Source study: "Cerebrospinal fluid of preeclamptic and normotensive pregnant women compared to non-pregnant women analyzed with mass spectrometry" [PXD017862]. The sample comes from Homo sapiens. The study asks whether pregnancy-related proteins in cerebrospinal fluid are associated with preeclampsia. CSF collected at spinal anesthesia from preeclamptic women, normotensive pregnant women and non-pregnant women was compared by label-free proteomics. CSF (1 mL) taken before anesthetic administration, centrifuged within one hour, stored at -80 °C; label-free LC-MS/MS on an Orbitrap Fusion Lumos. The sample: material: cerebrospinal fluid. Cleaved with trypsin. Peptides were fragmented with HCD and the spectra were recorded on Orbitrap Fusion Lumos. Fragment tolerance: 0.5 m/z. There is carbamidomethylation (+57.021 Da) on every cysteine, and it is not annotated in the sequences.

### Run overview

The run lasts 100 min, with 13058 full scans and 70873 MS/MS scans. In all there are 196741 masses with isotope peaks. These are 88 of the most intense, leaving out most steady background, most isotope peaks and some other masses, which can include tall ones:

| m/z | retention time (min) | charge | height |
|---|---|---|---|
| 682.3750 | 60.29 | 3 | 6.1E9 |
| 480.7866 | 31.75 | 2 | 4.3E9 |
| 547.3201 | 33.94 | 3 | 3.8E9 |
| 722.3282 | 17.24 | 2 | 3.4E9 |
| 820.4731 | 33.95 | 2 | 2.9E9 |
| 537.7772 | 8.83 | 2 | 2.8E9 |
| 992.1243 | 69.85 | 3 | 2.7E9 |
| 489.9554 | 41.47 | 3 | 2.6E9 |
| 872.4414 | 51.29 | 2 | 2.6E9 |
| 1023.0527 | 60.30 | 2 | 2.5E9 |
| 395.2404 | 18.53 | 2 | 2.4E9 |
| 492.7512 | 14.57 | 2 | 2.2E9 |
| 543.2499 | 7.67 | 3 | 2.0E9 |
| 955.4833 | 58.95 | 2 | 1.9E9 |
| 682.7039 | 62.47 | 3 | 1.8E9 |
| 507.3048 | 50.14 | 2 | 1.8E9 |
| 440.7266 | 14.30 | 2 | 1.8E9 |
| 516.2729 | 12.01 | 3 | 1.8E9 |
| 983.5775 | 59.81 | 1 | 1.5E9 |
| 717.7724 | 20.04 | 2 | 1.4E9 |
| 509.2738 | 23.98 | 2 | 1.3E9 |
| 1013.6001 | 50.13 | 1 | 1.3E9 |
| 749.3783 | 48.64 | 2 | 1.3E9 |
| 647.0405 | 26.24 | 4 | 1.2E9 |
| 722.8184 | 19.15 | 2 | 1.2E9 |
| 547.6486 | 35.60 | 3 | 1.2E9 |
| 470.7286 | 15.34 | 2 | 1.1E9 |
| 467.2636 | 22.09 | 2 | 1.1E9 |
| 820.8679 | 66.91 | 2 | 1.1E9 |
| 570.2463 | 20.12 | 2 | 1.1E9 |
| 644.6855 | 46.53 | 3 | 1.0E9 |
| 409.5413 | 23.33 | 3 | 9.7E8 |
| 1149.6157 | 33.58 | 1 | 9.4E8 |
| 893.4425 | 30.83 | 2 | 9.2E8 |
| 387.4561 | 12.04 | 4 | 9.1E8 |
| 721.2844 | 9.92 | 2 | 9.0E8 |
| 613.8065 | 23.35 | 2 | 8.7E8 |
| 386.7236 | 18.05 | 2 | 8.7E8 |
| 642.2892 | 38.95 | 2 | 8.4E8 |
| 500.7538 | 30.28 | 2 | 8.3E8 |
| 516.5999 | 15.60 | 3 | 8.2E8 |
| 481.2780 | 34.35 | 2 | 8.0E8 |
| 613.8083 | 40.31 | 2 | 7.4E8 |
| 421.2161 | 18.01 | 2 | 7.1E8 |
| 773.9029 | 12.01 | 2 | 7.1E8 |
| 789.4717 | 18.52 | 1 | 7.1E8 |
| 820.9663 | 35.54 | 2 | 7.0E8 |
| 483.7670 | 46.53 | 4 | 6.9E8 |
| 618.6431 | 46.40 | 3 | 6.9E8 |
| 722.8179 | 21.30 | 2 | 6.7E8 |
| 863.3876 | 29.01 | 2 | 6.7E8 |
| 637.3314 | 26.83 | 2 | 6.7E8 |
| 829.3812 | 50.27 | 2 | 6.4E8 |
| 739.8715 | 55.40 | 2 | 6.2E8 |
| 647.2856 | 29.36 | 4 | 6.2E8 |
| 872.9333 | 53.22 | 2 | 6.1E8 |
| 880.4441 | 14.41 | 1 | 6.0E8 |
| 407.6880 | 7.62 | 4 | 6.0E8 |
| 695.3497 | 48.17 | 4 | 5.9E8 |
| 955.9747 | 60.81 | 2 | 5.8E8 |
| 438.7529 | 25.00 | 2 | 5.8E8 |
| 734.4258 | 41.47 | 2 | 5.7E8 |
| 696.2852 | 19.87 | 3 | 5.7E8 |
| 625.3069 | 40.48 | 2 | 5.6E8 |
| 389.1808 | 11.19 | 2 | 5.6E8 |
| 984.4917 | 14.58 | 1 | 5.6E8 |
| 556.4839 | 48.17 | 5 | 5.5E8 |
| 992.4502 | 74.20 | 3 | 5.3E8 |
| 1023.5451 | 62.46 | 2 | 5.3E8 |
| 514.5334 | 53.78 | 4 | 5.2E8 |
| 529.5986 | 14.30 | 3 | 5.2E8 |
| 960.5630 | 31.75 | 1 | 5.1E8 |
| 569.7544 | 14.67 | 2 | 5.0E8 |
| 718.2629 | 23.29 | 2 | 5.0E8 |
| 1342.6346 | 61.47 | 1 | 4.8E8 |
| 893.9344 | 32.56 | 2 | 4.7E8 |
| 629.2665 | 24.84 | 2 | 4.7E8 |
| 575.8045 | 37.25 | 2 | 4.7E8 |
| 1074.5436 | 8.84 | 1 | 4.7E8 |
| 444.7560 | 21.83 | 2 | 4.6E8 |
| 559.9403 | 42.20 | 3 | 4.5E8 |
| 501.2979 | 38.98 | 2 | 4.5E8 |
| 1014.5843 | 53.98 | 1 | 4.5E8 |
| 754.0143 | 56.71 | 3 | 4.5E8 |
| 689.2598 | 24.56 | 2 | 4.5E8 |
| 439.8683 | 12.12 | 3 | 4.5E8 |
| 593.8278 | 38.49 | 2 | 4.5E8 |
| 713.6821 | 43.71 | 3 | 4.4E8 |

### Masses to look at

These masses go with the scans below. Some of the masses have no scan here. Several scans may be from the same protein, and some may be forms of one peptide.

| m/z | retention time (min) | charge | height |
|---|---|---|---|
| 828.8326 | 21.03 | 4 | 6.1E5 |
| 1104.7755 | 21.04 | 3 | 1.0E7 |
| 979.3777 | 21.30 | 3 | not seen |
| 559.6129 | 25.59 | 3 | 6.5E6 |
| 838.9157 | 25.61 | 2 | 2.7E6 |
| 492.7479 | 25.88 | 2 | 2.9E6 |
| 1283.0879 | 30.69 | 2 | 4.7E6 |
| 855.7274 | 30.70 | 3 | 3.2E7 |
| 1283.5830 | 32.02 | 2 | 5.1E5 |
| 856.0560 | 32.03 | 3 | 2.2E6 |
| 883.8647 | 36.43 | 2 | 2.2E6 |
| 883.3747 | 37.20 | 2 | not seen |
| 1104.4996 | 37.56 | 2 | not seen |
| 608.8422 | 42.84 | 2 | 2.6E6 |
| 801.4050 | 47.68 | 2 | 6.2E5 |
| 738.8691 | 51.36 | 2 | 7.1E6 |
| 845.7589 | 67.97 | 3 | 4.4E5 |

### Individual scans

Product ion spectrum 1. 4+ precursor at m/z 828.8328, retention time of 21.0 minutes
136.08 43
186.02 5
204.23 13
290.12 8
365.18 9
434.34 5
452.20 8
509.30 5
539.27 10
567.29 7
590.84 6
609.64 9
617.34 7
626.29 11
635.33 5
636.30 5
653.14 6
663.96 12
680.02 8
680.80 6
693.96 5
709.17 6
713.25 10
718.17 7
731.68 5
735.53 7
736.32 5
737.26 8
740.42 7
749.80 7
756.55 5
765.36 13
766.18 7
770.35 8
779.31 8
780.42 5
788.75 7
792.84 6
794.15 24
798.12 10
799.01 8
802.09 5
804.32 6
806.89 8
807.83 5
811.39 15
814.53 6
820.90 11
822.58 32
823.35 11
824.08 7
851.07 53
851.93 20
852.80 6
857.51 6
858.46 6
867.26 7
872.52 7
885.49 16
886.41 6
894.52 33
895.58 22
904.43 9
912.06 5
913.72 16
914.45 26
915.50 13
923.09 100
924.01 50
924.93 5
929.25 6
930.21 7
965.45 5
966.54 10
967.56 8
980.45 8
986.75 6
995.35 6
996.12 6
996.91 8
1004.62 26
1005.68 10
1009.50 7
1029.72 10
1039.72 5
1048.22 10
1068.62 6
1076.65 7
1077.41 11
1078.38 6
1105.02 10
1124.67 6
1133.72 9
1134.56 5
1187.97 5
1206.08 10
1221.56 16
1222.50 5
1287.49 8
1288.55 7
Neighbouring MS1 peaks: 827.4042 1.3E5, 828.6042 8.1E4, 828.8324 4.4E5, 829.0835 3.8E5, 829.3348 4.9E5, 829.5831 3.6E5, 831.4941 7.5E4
Peak annotations: 539.27 y5; 626.29 y6 +S; 713.25 y7 +S; 770.35 y8 +G; 857.51 y9 +S; 914.45 y10 +G; 1077.41 y11 +Y; 1221.56 y13 +GS; 680.02 y14++ +H; 765.36 y17++ +GGG; 794.15 y18++ +G; 822.58 y19++ +G; 851.07 y20++ +G; 894.52 y21++ +S; 923.09 y22++ +G; 1004.62 y23++ +Y; 1048.22 y24++ +S; 1076.65 y25++ +G; 1105.02 y26++ +G; 1133.72 y27++ +G; 365.18 b4; 509.30 b6 +SG; 740.42 b9 +GSS; 806.89 b19++; 290.12 b3-H2O; 635.33 b8-H2O; 452.20 y4 or b5; 737.26 y26+++ or y16++; 798.12 b19-H2O++ or y29-H2O+++; 885.49 y21-H2O++ or b10-H2O; 1287.49 b16-H2O or y30++; 136.08 imm. Y; 915.50 y10 isotope; 1078.38 y11 isotope; 1222.50 y13 isotope
Call: GSYGSGGSSYGSGGGSYGSGGGGGGHGSYGSGSSSGGYR
Conf.: 99%
Protein: Keratin, type II cytoskeletal 1 (KRT1, P04264) (or a close relative), a common contaminant

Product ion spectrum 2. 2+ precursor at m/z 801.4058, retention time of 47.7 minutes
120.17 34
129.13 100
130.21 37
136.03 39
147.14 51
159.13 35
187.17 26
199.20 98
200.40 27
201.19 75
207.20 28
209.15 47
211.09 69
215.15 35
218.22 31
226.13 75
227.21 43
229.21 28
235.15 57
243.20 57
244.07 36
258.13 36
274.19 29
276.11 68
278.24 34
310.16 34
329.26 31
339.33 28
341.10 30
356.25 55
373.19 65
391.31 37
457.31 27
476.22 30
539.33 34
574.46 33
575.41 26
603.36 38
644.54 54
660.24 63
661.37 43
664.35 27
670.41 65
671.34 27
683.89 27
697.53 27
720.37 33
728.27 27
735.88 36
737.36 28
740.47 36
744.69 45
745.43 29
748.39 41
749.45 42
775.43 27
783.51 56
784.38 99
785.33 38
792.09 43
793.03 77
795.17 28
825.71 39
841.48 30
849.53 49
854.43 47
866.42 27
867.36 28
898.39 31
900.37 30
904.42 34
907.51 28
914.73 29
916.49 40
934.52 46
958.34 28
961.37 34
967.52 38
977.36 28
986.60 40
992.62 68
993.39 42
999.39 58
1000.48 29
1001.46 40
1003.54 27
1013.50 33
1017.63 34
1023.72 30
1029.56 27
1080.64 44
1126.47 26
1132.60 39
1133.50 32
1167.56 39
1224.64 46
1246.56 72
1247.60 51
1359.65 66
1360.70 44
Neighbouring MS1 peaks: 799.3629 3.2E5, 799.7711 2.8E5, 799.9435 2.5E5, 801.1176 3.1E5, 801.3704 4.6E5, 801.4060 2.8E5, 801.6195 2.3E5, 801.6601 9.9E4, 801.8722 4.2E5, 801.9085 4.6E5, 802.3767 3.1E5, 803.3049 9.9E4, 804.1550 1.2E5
Peak annotations: 147.14 y1 +K; 218.22 y2 +A; 476.22 y4 +Q[Deamidated]Q[Deamidated]; 660.24 y6 +AL; 775.43 y7 +D; 904.42 y8 +E; 1017.63 y9 +L; 1132.60 y10 +D; 1246.56 y11 +N; 1359.65 y12 +L; 243.20 b2 +NK; 356.25 b3 +L; 1013.50 b9; 1126.47 b10 +L; 129.13 y1-H2O; 226.13 b2-NH3; 339.33 b3-NH3; 215.15 a2; 1133.50 y10 isotope; 1247.60 y11 isotope; 1360.70 y12 isotope
Call: NKLNDLEDALQ[Deamidated]Q[Deamidated]AK
Conf.: 99%
Protein: Keratin, type II cytoskeletal 1 (KRT1, P04264) (or a close relative), a common contaminant

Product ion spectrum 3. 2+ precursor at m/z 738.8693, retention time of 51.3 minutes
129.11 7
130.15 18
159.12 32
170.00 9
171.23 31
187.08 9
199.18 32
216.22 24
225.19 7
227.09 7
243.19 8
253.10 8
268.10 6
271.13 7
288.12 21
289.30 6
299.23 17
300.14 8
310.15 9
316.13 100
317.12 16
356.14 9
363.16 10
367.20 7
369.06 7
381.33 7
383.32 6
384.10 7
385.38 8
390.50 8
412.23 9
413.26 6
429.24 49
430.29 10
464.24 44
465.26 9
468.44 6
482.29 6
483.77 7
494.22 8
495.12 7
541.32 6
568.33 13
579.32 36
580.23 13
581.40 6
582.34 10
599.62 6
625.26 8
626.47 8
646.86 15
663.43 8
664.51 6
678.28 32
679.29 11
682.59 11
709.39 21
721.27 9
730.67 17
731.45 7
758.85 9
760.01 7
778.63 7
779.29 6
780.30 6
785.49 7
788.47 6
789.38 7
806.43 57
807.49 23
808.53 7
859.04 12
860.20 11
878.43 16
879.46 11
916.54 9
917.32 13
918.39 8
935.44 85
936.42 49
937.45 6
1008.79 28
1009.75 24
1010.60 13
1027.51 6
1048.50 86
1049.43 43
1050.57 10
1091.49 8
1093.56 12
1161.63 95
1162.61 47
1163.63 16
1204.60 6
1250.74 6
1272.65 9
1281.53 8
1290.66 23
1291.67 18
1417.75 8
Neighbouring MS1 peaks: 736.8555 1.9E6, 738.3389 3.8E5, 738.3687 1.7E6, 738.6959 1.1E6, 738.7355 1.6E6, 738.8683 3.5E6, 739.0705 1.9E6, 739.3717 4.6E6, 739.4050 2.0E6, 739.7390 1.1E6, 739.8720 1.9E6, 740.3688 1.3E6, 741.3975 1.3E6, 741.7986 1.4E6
Peak annotations: 363.16 y3 +STR; 464.24 y4 +T; 579.32 y5 +D; 678.28 y6 +V; 806.43 y7 +Q; 935.44 y8 +Q[Deamidated]; 468.44 y8++; 1048.50 y9 +L; 1161.63 y10 +L; 1290.66 y11 +E; 316.13 b2 +WE; 429.24 b3 +L; 788.47 y7-H2O; 789.38 y7-NH3; 1272.65 y11-H2O; 412.23 b3-NH3; 288.12 a2; 430.29 b3 isotope; 465.26 y4 isotope; 580.23 y5 isotope; 679.29 y6 isotope; 807.49 y7 isotope; 936.42 y8 isotope; 1049.43 y9 isotope; 1162.61 y10 isotope; 1291.67 y11 isotope
Call: WELLQ[Deamidated]QVDTSTR
Conf.: 75%
Also possible: WELLQQ[Deamidated]VDTSTR - 15%
These differ only in where the modification sits.
Protein: Keratin, type II cytoskeletal 1 (KRT1, P04264) (or a close relative), a common contaminant

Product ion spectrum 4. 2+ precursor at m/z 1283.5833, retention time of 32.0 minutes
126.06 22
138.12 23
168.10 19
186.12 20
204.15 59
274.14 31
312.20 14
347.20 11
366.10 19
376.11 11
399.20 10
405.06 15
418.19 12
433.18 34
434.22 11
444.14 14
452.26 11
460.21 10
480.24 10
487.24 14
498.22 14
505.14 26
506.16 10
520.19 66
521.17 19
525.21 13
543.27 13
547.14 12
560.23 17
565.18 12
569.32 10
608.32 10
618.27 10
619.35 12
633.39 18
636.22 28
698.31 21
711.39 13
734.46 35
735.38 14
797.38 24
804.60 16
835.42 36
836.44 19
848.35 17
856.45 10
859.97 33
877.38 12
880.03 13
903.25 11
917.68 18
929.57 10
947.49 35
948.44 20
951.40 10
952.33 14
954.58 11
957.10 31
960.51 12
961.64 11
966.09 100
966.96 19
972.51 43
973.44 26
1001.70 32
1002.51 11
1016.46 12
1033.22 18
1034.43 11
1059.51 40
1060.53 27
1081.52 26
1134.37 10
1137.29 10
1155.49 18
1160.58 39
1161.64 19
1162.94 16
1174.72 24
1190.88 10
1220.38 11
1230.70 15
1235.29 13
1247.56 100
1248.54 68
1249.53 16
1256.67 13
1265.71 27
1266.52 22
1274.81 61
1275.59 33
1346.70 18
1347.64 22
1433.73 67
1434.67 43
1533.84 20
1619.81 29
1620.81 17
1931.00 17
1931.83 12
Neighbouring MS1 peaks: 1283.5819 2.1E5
Peak annotations: 376.11 y4; 433.18 y5 +G; 520.19 y6 +S; 633.39 y7 +I; 734.46 y8 +T; 835.42 y9 +T; 972.51 y10 +H; 1059.51 y11 +S; 1160.58 y12 +T; 1247.56 y13 +S; 1346.70 y14 +V; 1433.73 y15 +S; 1619.81 y17 +SV; 859.97 y18++ +V; 917.68 y19++ +N[Deamidated]; 1931.00 y20 +P; 966.09 y20++; 1001.70 y21++ +A; 1081.52 y22++ +C; 1174.72 y24++ +GE; 405.06 b4; 565.18 b5 +C; 636.22 b6 +A; 848.35 b8 +PN[Deamidated]; 947.49 b9 +V; 1034.43 b10 +S; 1220.38 b12 +VS; 957.10 y20-H2O++; 547.14 b5-H2O; 618.27 b6-H2O; 1016.46 b10-H2O; 608.32 a6; 1274.81 prec-H2O++; 434.22 y5 isotope; 521.17 y6 isotope; 735.38 y8 isotope; 836.44 y9 isotope; 948.44 b9 isotope; 973.44 y10 isotope; 1060.53 y11 isotope; 1161.64 y12 isotope; 1248.54 y13 isotope; 1434.67 y15 isotope; 1620.81 y17 isotope; 1931.83 y20 isotope
Call: MSGECAPN[Deamidated]VSVSVSTSHTTISGGGSR
Conf.: 98%
Protein: Keratin, type II cytoskeletal 1 (KRT1, P04264) (or a close relative), a common contaminant

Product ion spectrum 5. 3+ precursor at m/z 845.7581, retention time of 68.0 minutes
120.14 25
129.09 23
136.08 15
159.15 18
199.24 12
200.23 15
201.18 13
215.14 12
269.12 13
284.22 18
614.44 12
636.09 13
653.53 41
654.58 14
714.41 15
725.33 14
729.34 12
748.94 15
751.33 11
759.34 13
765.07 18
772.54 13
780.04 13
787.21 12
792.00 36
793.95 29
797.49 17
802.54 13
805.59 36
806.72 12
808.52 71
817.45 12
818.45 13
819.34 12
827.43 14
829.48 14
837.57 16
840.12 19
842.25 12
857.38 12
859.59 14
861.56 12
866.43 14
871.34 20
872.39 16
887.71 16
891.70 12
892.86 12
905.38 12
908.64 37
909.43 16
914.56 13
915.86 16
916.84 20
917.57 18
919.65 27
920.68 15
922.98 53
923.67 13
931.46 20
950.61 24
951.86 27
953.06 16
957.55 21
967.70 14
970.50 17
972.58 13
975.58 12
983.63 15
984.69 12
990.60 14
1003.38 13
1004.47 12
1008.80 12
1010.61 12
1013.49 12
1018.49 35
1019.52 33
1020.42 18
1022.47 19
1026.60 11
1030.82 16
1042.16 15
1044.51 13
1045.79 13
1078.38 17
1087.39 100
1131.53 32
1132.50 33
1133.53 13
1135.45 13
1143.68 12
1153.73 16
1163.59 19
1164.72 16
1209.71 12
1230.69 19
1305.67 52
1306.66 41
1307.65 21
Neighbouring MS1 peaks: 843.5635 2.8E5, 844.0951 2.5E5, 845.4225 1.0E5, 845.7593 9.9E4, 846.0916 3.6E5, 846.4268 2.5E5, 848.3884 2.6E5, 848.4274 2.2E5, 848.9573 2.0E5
Peak annotations: none made
Call: no reliable match

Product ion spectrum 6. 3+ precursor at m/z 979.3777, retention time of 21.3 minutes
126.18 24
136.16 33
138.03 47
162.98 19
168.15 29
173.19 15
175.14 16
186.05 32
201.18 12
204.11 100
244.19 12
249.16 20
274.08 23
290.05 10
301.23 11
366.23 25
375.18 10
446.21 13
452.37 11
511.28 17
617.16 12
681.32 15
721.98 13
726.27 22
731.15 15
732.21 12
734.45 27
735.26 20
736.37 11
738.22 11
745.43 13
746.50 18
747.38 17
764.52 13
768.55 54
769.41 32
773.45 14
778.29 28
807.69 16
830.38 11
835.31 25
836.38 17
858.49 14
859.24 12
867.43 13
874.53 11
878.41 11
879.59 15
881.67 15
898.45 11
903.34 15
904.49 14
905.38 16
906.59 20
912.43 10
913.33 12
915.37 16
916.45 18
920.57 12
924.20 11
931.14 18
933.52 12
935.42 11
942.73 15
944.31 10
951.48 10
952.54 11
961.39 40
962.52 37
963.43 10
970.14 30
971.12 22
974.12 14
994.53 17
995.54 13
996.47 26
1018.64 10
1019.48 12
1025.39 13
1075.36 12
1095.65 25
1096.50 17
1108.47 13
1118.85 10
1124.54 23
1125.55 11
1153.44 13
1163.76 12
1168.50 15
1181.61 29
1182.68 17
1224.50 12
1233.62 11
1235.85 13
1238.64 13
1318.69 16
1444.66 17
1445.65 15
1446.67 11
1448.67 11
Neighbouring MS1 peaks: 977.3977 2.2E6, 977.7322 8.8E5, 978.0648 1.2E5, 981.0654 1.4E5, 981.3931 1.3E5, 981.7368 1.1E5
Peak annotations: 162.98 y2 +SG; 1153.44 y14; 903.34 b10; 835.31 b20++; 290.05 b3-H2O; 452.37 b5 or b10++; 136.16 imm. Y
Call: GSYGSGGSSYGSGGGSYGSGGGGGGHGSYGSGSSSG
Conf.: 80%
Protein: Keratin, type II cytoskeletal 1 (KRT1, P04264) (or a close relative), a common contaminant, if the peptide is right

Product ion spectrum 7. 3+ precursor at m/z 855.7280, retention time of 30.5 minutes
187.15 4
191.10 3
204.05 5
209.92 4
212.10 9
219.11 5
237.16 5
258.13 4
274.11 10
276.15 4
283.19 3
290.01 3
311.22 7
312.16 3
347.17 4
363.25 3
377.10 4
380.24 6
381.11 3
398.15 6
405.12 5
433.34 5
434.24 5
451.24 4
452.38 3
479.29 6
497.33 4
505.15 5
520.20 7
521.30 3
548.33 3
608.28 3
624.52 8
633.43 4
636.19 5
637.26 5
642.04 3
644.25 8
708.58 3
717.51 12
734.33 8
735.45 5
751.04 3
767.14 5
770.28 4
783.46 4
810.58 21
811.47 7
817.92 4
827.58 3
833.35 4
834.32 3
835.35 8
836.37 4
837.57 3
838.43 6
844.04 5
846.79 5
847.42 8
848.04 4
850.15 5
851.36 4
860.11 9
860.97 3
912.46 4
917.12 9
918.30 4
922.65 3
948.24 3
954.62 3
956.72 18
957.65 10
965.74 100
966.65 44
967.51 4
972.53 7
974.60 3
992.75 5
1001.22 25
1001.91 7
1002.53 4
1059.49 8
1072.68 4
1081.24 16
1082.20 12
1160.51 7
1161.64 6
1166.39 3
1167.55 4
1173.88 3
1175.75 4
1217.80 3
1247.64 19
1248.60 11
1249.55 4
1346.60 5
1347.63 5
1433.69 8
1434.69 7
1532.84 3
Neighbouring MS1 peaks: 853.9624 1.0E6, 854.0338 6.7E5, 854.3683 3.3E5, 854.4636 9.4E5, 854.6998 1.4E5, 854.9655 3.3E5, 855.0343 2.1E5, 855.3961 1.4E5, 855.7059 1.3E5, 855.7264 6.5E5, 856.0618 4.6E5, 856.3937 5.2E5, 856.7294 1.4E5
Compared with scan 4, the neutral mass is about 0.99 Da lighter. Shared peaks include that scan's y12, y13, y14, y15, y18++, y20++, y21++ and y22++.
Peak annotations: 433.34 y5; 520.20 y6 +S; 633.43 y7 +I; 734.33 y8 +T; 835.35 y9 +T; 972.53 y10 +H; 1059.49 y11 +S; 1160.51 y12 +T; 1247.64 y13 +S; 624.52 y13++; 1346.60 y14 +V; 1433.69 y15 +S; 717.51 y15++; 1532.84 y16 +V; 810.58 y17++ +S; 860.11 y18++ +V; 917.12 y19++ +N; 965.74 y20++ +P; 1001.22 y21++ +A; 1081.24 y22++ +C; 219.11 b2 +MS; 276.15 b3 +G; 405.12 b4 +E; 636.19 b6 +CA; 847.42 b8 +PN; 956.72 y20-H2O++; 191.10 a2; 521.30 y6 isotope; 735.45 y8 isotope; 836.37 y9 isotope; 1161.64 y12 isotope; 1248.60 y13 isotope; 1347.63 y14 isotope; 1434.69 y15 isotope
Call: MSGECAPNVSVSVSTSHTTISGGGSR
Conf.: 99%
Protein: Keratin, type II cytoskeletal 1 (KRT1, P04264) (or a close relative), a common contaminant

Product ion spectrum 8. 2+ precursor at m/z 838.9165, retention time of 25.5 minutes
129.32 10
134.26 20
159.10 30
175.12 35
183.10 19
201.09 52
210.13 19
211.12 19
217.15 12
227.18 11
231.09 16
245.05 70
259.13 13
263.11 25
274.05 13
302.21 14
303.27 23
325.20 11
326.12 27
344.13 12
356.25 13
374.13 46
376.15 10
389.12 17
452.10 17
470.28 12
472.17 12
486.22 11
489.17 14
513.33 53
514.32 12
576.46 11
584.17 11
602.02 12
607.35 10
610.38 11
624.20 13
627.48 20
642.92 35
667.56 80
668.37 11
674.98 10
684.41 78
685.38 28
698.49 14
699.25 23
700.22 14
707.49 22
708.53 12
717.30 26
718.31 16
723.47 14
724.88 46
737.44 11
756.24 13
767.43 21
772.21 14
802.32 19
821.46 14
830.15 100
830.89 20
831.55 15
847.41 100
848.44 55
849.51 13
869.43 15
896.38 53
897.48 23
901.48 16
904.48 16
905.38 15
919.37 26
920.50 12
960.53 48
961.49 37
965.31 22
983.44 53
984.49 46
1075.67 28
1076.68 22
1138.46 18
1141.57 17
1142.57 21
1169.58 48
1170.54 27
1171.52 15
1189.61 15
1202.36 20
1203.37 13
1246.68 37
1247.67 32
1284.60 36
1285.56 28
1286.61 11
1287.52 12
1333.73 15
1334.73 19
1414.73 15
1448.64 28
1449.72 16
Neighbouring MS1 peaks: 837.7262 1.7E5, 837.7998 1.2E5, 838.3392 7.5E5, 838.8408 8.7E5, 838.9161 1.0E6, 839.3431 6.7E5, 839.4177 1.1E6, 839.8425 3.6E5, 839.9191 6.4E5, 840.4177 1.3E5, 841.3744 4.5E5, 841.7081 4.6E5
Peak annotations: 175.12 y1 +R; 303.27 y2 +K; 513.33 y4 +PI; 627.48 y5 +N; 684.41 y6 +G; 847.41 y7 +Y; 960.53 y8 +I; 1075.67 y9 +D; 1189.61 y10 +N; 1246.68 y11 +G; 1333.73 y12 +S; 667.56 y12++; 1448.64 y13 +D; 724.88 y13++; 344.13 b3 +EVD; 717.30 b7; 610.38 y5-NH3; 211.12 b2-H2O; 326.12 b3-H2O; 584.17 b6-H2O; 699.25 b7-H2O; 201.09 a2; 802.32 a8; 830.15 prec-H2O++; 514.32 y4 isotope; 685.38 y6 isotope; 848.44 y7 isotope; 961.49 y8 isotope; 1076.68 y9 isotope; 1247.67 y11 isotope; 1449.72 y13 isotope
Call: EVDSGNDIYGNPIKR
Conf.: 99%
Protein: Metalloproteinase inhibitor 2 (TIMP2, P16035)

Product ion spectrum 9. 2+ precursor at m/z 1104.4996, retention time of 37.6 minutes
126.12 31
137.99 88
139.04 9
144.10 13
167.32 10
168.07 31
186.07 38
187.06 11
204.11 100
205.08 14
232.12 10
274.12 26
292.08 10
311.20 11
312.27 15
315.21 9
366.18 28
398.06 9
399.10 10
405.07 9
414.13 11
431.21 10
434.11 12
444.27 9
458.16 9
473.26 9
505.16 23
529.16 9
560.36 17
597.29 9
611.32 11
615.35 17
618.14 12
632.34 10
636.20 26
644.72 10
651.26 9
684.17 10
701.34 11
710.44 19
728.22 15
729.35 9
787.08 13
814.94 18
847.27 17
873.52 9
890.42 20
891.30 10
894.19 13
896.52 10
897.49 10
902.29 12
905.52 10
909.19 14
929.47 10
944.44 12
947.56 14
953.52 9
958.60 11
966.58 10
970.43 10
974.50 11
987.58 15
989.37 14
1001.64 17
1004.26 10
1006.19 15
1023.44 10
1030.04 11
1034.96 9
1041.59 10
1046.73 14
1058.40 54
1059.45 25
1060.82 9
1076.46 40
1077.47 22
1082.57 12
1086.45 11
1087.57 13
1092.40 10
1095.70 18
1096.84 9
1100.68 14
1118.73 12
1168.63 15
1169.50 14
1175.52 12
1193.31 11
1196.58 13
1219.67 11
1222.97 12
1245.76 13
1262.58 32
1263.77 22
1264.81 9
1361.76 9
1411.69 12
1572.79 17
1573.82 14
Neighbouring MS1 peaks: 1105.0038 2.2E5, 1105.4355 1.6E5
Compared with scan 7, this peptide measures about 357.18 Da lighter. Recurring here: scan 7's b4, b6 and b8. Shifted by that mass: scan 7's y10 to 615.35 (y6 here), y13 to 890.42 (y9 here), y14 to 989.37 (y10 here), y15 to 1076.46 (y11 here), y16 to 1175.52 (y12 here).
Peak annotations: 615.35 y6; 890.42 y9 +STS; 989.37 y10 +V; 1076.46 y11 +S; 1175.52 y12 +V; 1262.58 y13 +S; 1361.76 y14 +V; 1572.79 y16 +PN; 787.08 y16++; 405.07 b4; 636.20 b6 +CA; 847.27 b8 +PN; 597.29 y6-H2O; 618.14 b6-H2O; 1095.70 prec-H2O++; 891.30 y9 isotope; 1077.47 y11 isotope; 1263.77 y13 isotope; 1573.82 y16 isotope
Call: MSGECAPNVSVSVSTSHTTISG
Conf.: 99%
Protein: Keratin, type II cytoskeletal 1 (KRT1, P04264) (or a close relative), a common contaminant

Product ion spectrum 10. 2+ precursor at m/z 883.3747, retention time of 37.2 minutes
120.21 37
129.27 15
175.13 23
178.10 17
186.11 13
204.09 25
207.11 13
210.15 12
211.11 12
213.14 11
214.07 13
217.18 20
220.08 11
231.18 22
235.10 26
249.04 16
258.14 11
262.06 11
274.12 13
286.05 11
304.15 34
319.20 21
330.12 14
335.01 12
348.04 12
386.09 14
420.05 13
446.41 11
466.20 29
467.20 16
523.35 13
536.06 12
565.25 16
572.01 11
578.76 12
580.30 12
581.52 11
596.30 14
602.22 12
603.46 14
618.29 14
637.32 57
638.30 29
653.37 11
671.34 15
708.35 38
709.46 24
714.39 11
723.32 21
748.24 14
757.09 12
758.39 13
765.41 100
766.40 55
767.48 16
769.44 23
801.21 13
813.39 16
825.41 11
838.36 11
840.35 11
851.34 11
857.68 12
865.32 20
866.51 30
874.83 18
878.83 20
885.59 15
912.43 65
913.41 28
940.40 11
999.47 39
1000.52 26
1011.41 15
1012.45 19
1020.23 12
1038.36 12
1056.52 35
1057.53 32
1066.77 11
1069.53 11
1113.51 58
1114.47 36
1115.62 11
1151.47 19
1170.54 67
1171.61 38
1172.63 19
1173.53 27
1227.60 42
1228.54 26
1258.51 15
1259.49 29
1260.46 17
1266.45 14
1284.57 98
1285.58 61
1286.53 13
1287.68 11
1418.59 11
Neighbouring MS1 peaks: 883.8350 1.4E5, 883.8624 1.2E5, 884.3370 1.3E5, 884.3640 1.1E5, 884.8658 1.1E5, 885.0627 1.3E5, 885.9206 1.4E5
Peak annotations: 175.13 y1 +R; 262.06 y2 +S; 319.20 y3 +G; 466.20 y4 +F; 523.35 y5 +G; 580.30 y6 +G; 637.32 y7 +G; 708.35 y8 +A; 765.41 y9 +G; 912.43 y10 +F; 999.47 y11 +S; 1056.52 y12 +G; 1113.51 y13 +G; 1170.54 y14 +G; 1227.60 y15 +G; 1284.57 y16 +G; 235.10 b2 +FS; 596.30 b6; 653.37 b7 +G; 217.18 b2-H2O; 304.15 b3-H2O; 207.11 a2; 638.30 y7 isotope; 766.40 y9 isotope; 913.41 y10 isotope; 1000.52 y11 isotope; 1114.47 y13 isotope; 1171.61 y14 isotope; 1228.54 y15 isotope; 1285.58 y16 isotope
Call: FSSCGGGGGSFGAGGGFGSR
Conf.: 99%
Protein: Keratin, type II cytoskeletal 1 (KRT1, P04264) (or a close relative), a common contaminant

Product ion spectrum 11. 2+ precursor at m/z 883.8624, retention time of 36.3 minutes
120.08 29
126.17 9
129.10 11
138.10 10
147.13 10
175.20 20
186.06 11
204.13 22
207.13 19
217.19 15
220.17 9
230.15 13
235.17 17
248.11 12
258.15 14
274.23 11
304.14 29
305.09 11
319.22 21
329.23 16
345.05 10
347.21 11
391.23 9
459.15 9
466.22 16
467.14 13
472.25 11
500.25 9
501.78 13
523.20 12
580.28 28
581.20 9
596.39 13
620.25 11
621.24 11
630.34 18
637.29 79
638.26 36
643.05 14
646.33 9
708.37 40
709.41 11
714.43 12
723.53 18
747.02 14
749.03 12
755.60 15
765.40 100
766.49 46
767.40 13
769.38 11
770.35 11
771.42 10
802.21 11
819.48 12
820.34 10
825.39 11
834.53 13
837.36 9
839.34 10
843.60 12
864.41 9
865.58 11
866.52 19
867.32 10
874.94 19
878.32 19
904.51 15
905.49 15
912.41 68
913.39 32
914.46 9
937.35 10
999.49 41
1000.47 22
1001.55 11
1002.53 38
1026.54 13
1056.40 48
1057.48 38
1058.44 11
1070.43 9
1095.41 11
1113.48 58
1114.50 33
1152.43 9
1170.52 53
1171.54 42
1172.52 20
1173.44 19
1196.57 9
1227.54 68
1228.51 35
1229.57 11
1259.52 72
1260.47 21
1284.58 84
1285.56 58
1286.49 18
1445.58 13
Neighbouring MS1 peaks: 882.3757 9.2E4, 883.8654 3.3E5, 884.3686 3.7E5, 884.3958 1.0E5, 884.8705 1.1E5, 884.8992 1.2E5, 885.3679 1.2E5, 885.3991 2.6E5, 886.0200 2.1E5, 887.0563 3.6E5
Peak annotations: none made
Call: no confident match

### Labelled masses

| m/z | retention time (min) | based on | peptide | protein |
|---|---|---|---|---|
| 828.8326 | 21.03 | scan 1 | GSYGSGGSSYGSGGGSYGSGGGGGGHGSYGSGSSSGGYR | KRT1 (or a close relative), a contaminant |
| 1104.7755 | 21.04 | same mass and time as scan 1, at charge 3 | GSYGSGGSSYGSGGGSYGSGGGGGGHGSYGSGSSSGGYR | KRT1 (or a close relative), a contaminant |
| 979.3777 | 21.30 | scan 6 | GSYGSGGSSYGSGGGSYGSGGGGGGHGSYGSGSSSG (uncertain) | KRT1 (or a close relative), a contaminant, if the peptide is right |
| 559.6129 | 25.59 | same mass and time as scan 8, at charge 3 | EVDSGNDIYGNPIKR | TIMP2 |
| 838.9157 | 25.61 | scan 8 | EVDSGNDIYGNPIKR | TIMP2 |
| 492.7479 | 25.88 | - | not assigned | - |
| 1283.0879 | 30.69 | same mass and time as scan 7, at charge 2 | MSGECAPNVSVSVSTSHTTISGGGSR | KRT1 (or a close relative), a contaminant |
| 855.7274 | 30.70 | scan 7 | MSGECAPNVSVSVSTSHTTISGGGSR | KRT1 (or a close relative), a contaminant |
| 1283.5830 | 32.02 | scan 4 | MSGECAPN[Deamidated]VSVSVSTSHTTISGGGSR | KRT1 (or a close relative), a contaminant |
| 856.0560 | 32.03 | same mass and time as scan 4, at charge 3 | MSGECAPN[Deamidated]VSVSVSTSHTTISGGGSR | KRT1 (or a close relative), a contaminant |
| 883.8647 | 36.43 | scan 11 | not assigned | - |
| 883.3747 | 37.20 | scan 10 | FSSCGGGGGSFGAGGGFGSR | KRT1 (or a close relative), a contaminant |
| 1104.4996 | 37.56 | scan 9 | MSGECAPNVSVSVSTSHTTISG | KRT1 (or a close relative), a contaminant |
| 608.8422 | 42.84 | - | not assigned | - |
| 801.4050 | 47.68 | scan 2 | NKLNDLEDALQ[Deamidated]Q[Deamidated]AK | KRT1 (or a close relative), a contaminant |
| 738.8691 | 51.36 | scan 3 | WELLQ[Deamidated]QVDTSTR (site uncertain) | KRT1 (or a close relative), a contaminant |
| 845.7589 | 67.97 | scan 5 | not assigned | - |

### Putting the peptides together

- Scans 1, 2, 3, 4, 7, 9 and 10: 6 peptides of Keratin, type II cytoskeletal 1 (KRT1, P04264), a common contaminant. These scans cover residues 46-65, 212-223, 442-455, 493-518 and 550-588 of its 644 residues. Scan 6 may belong here too.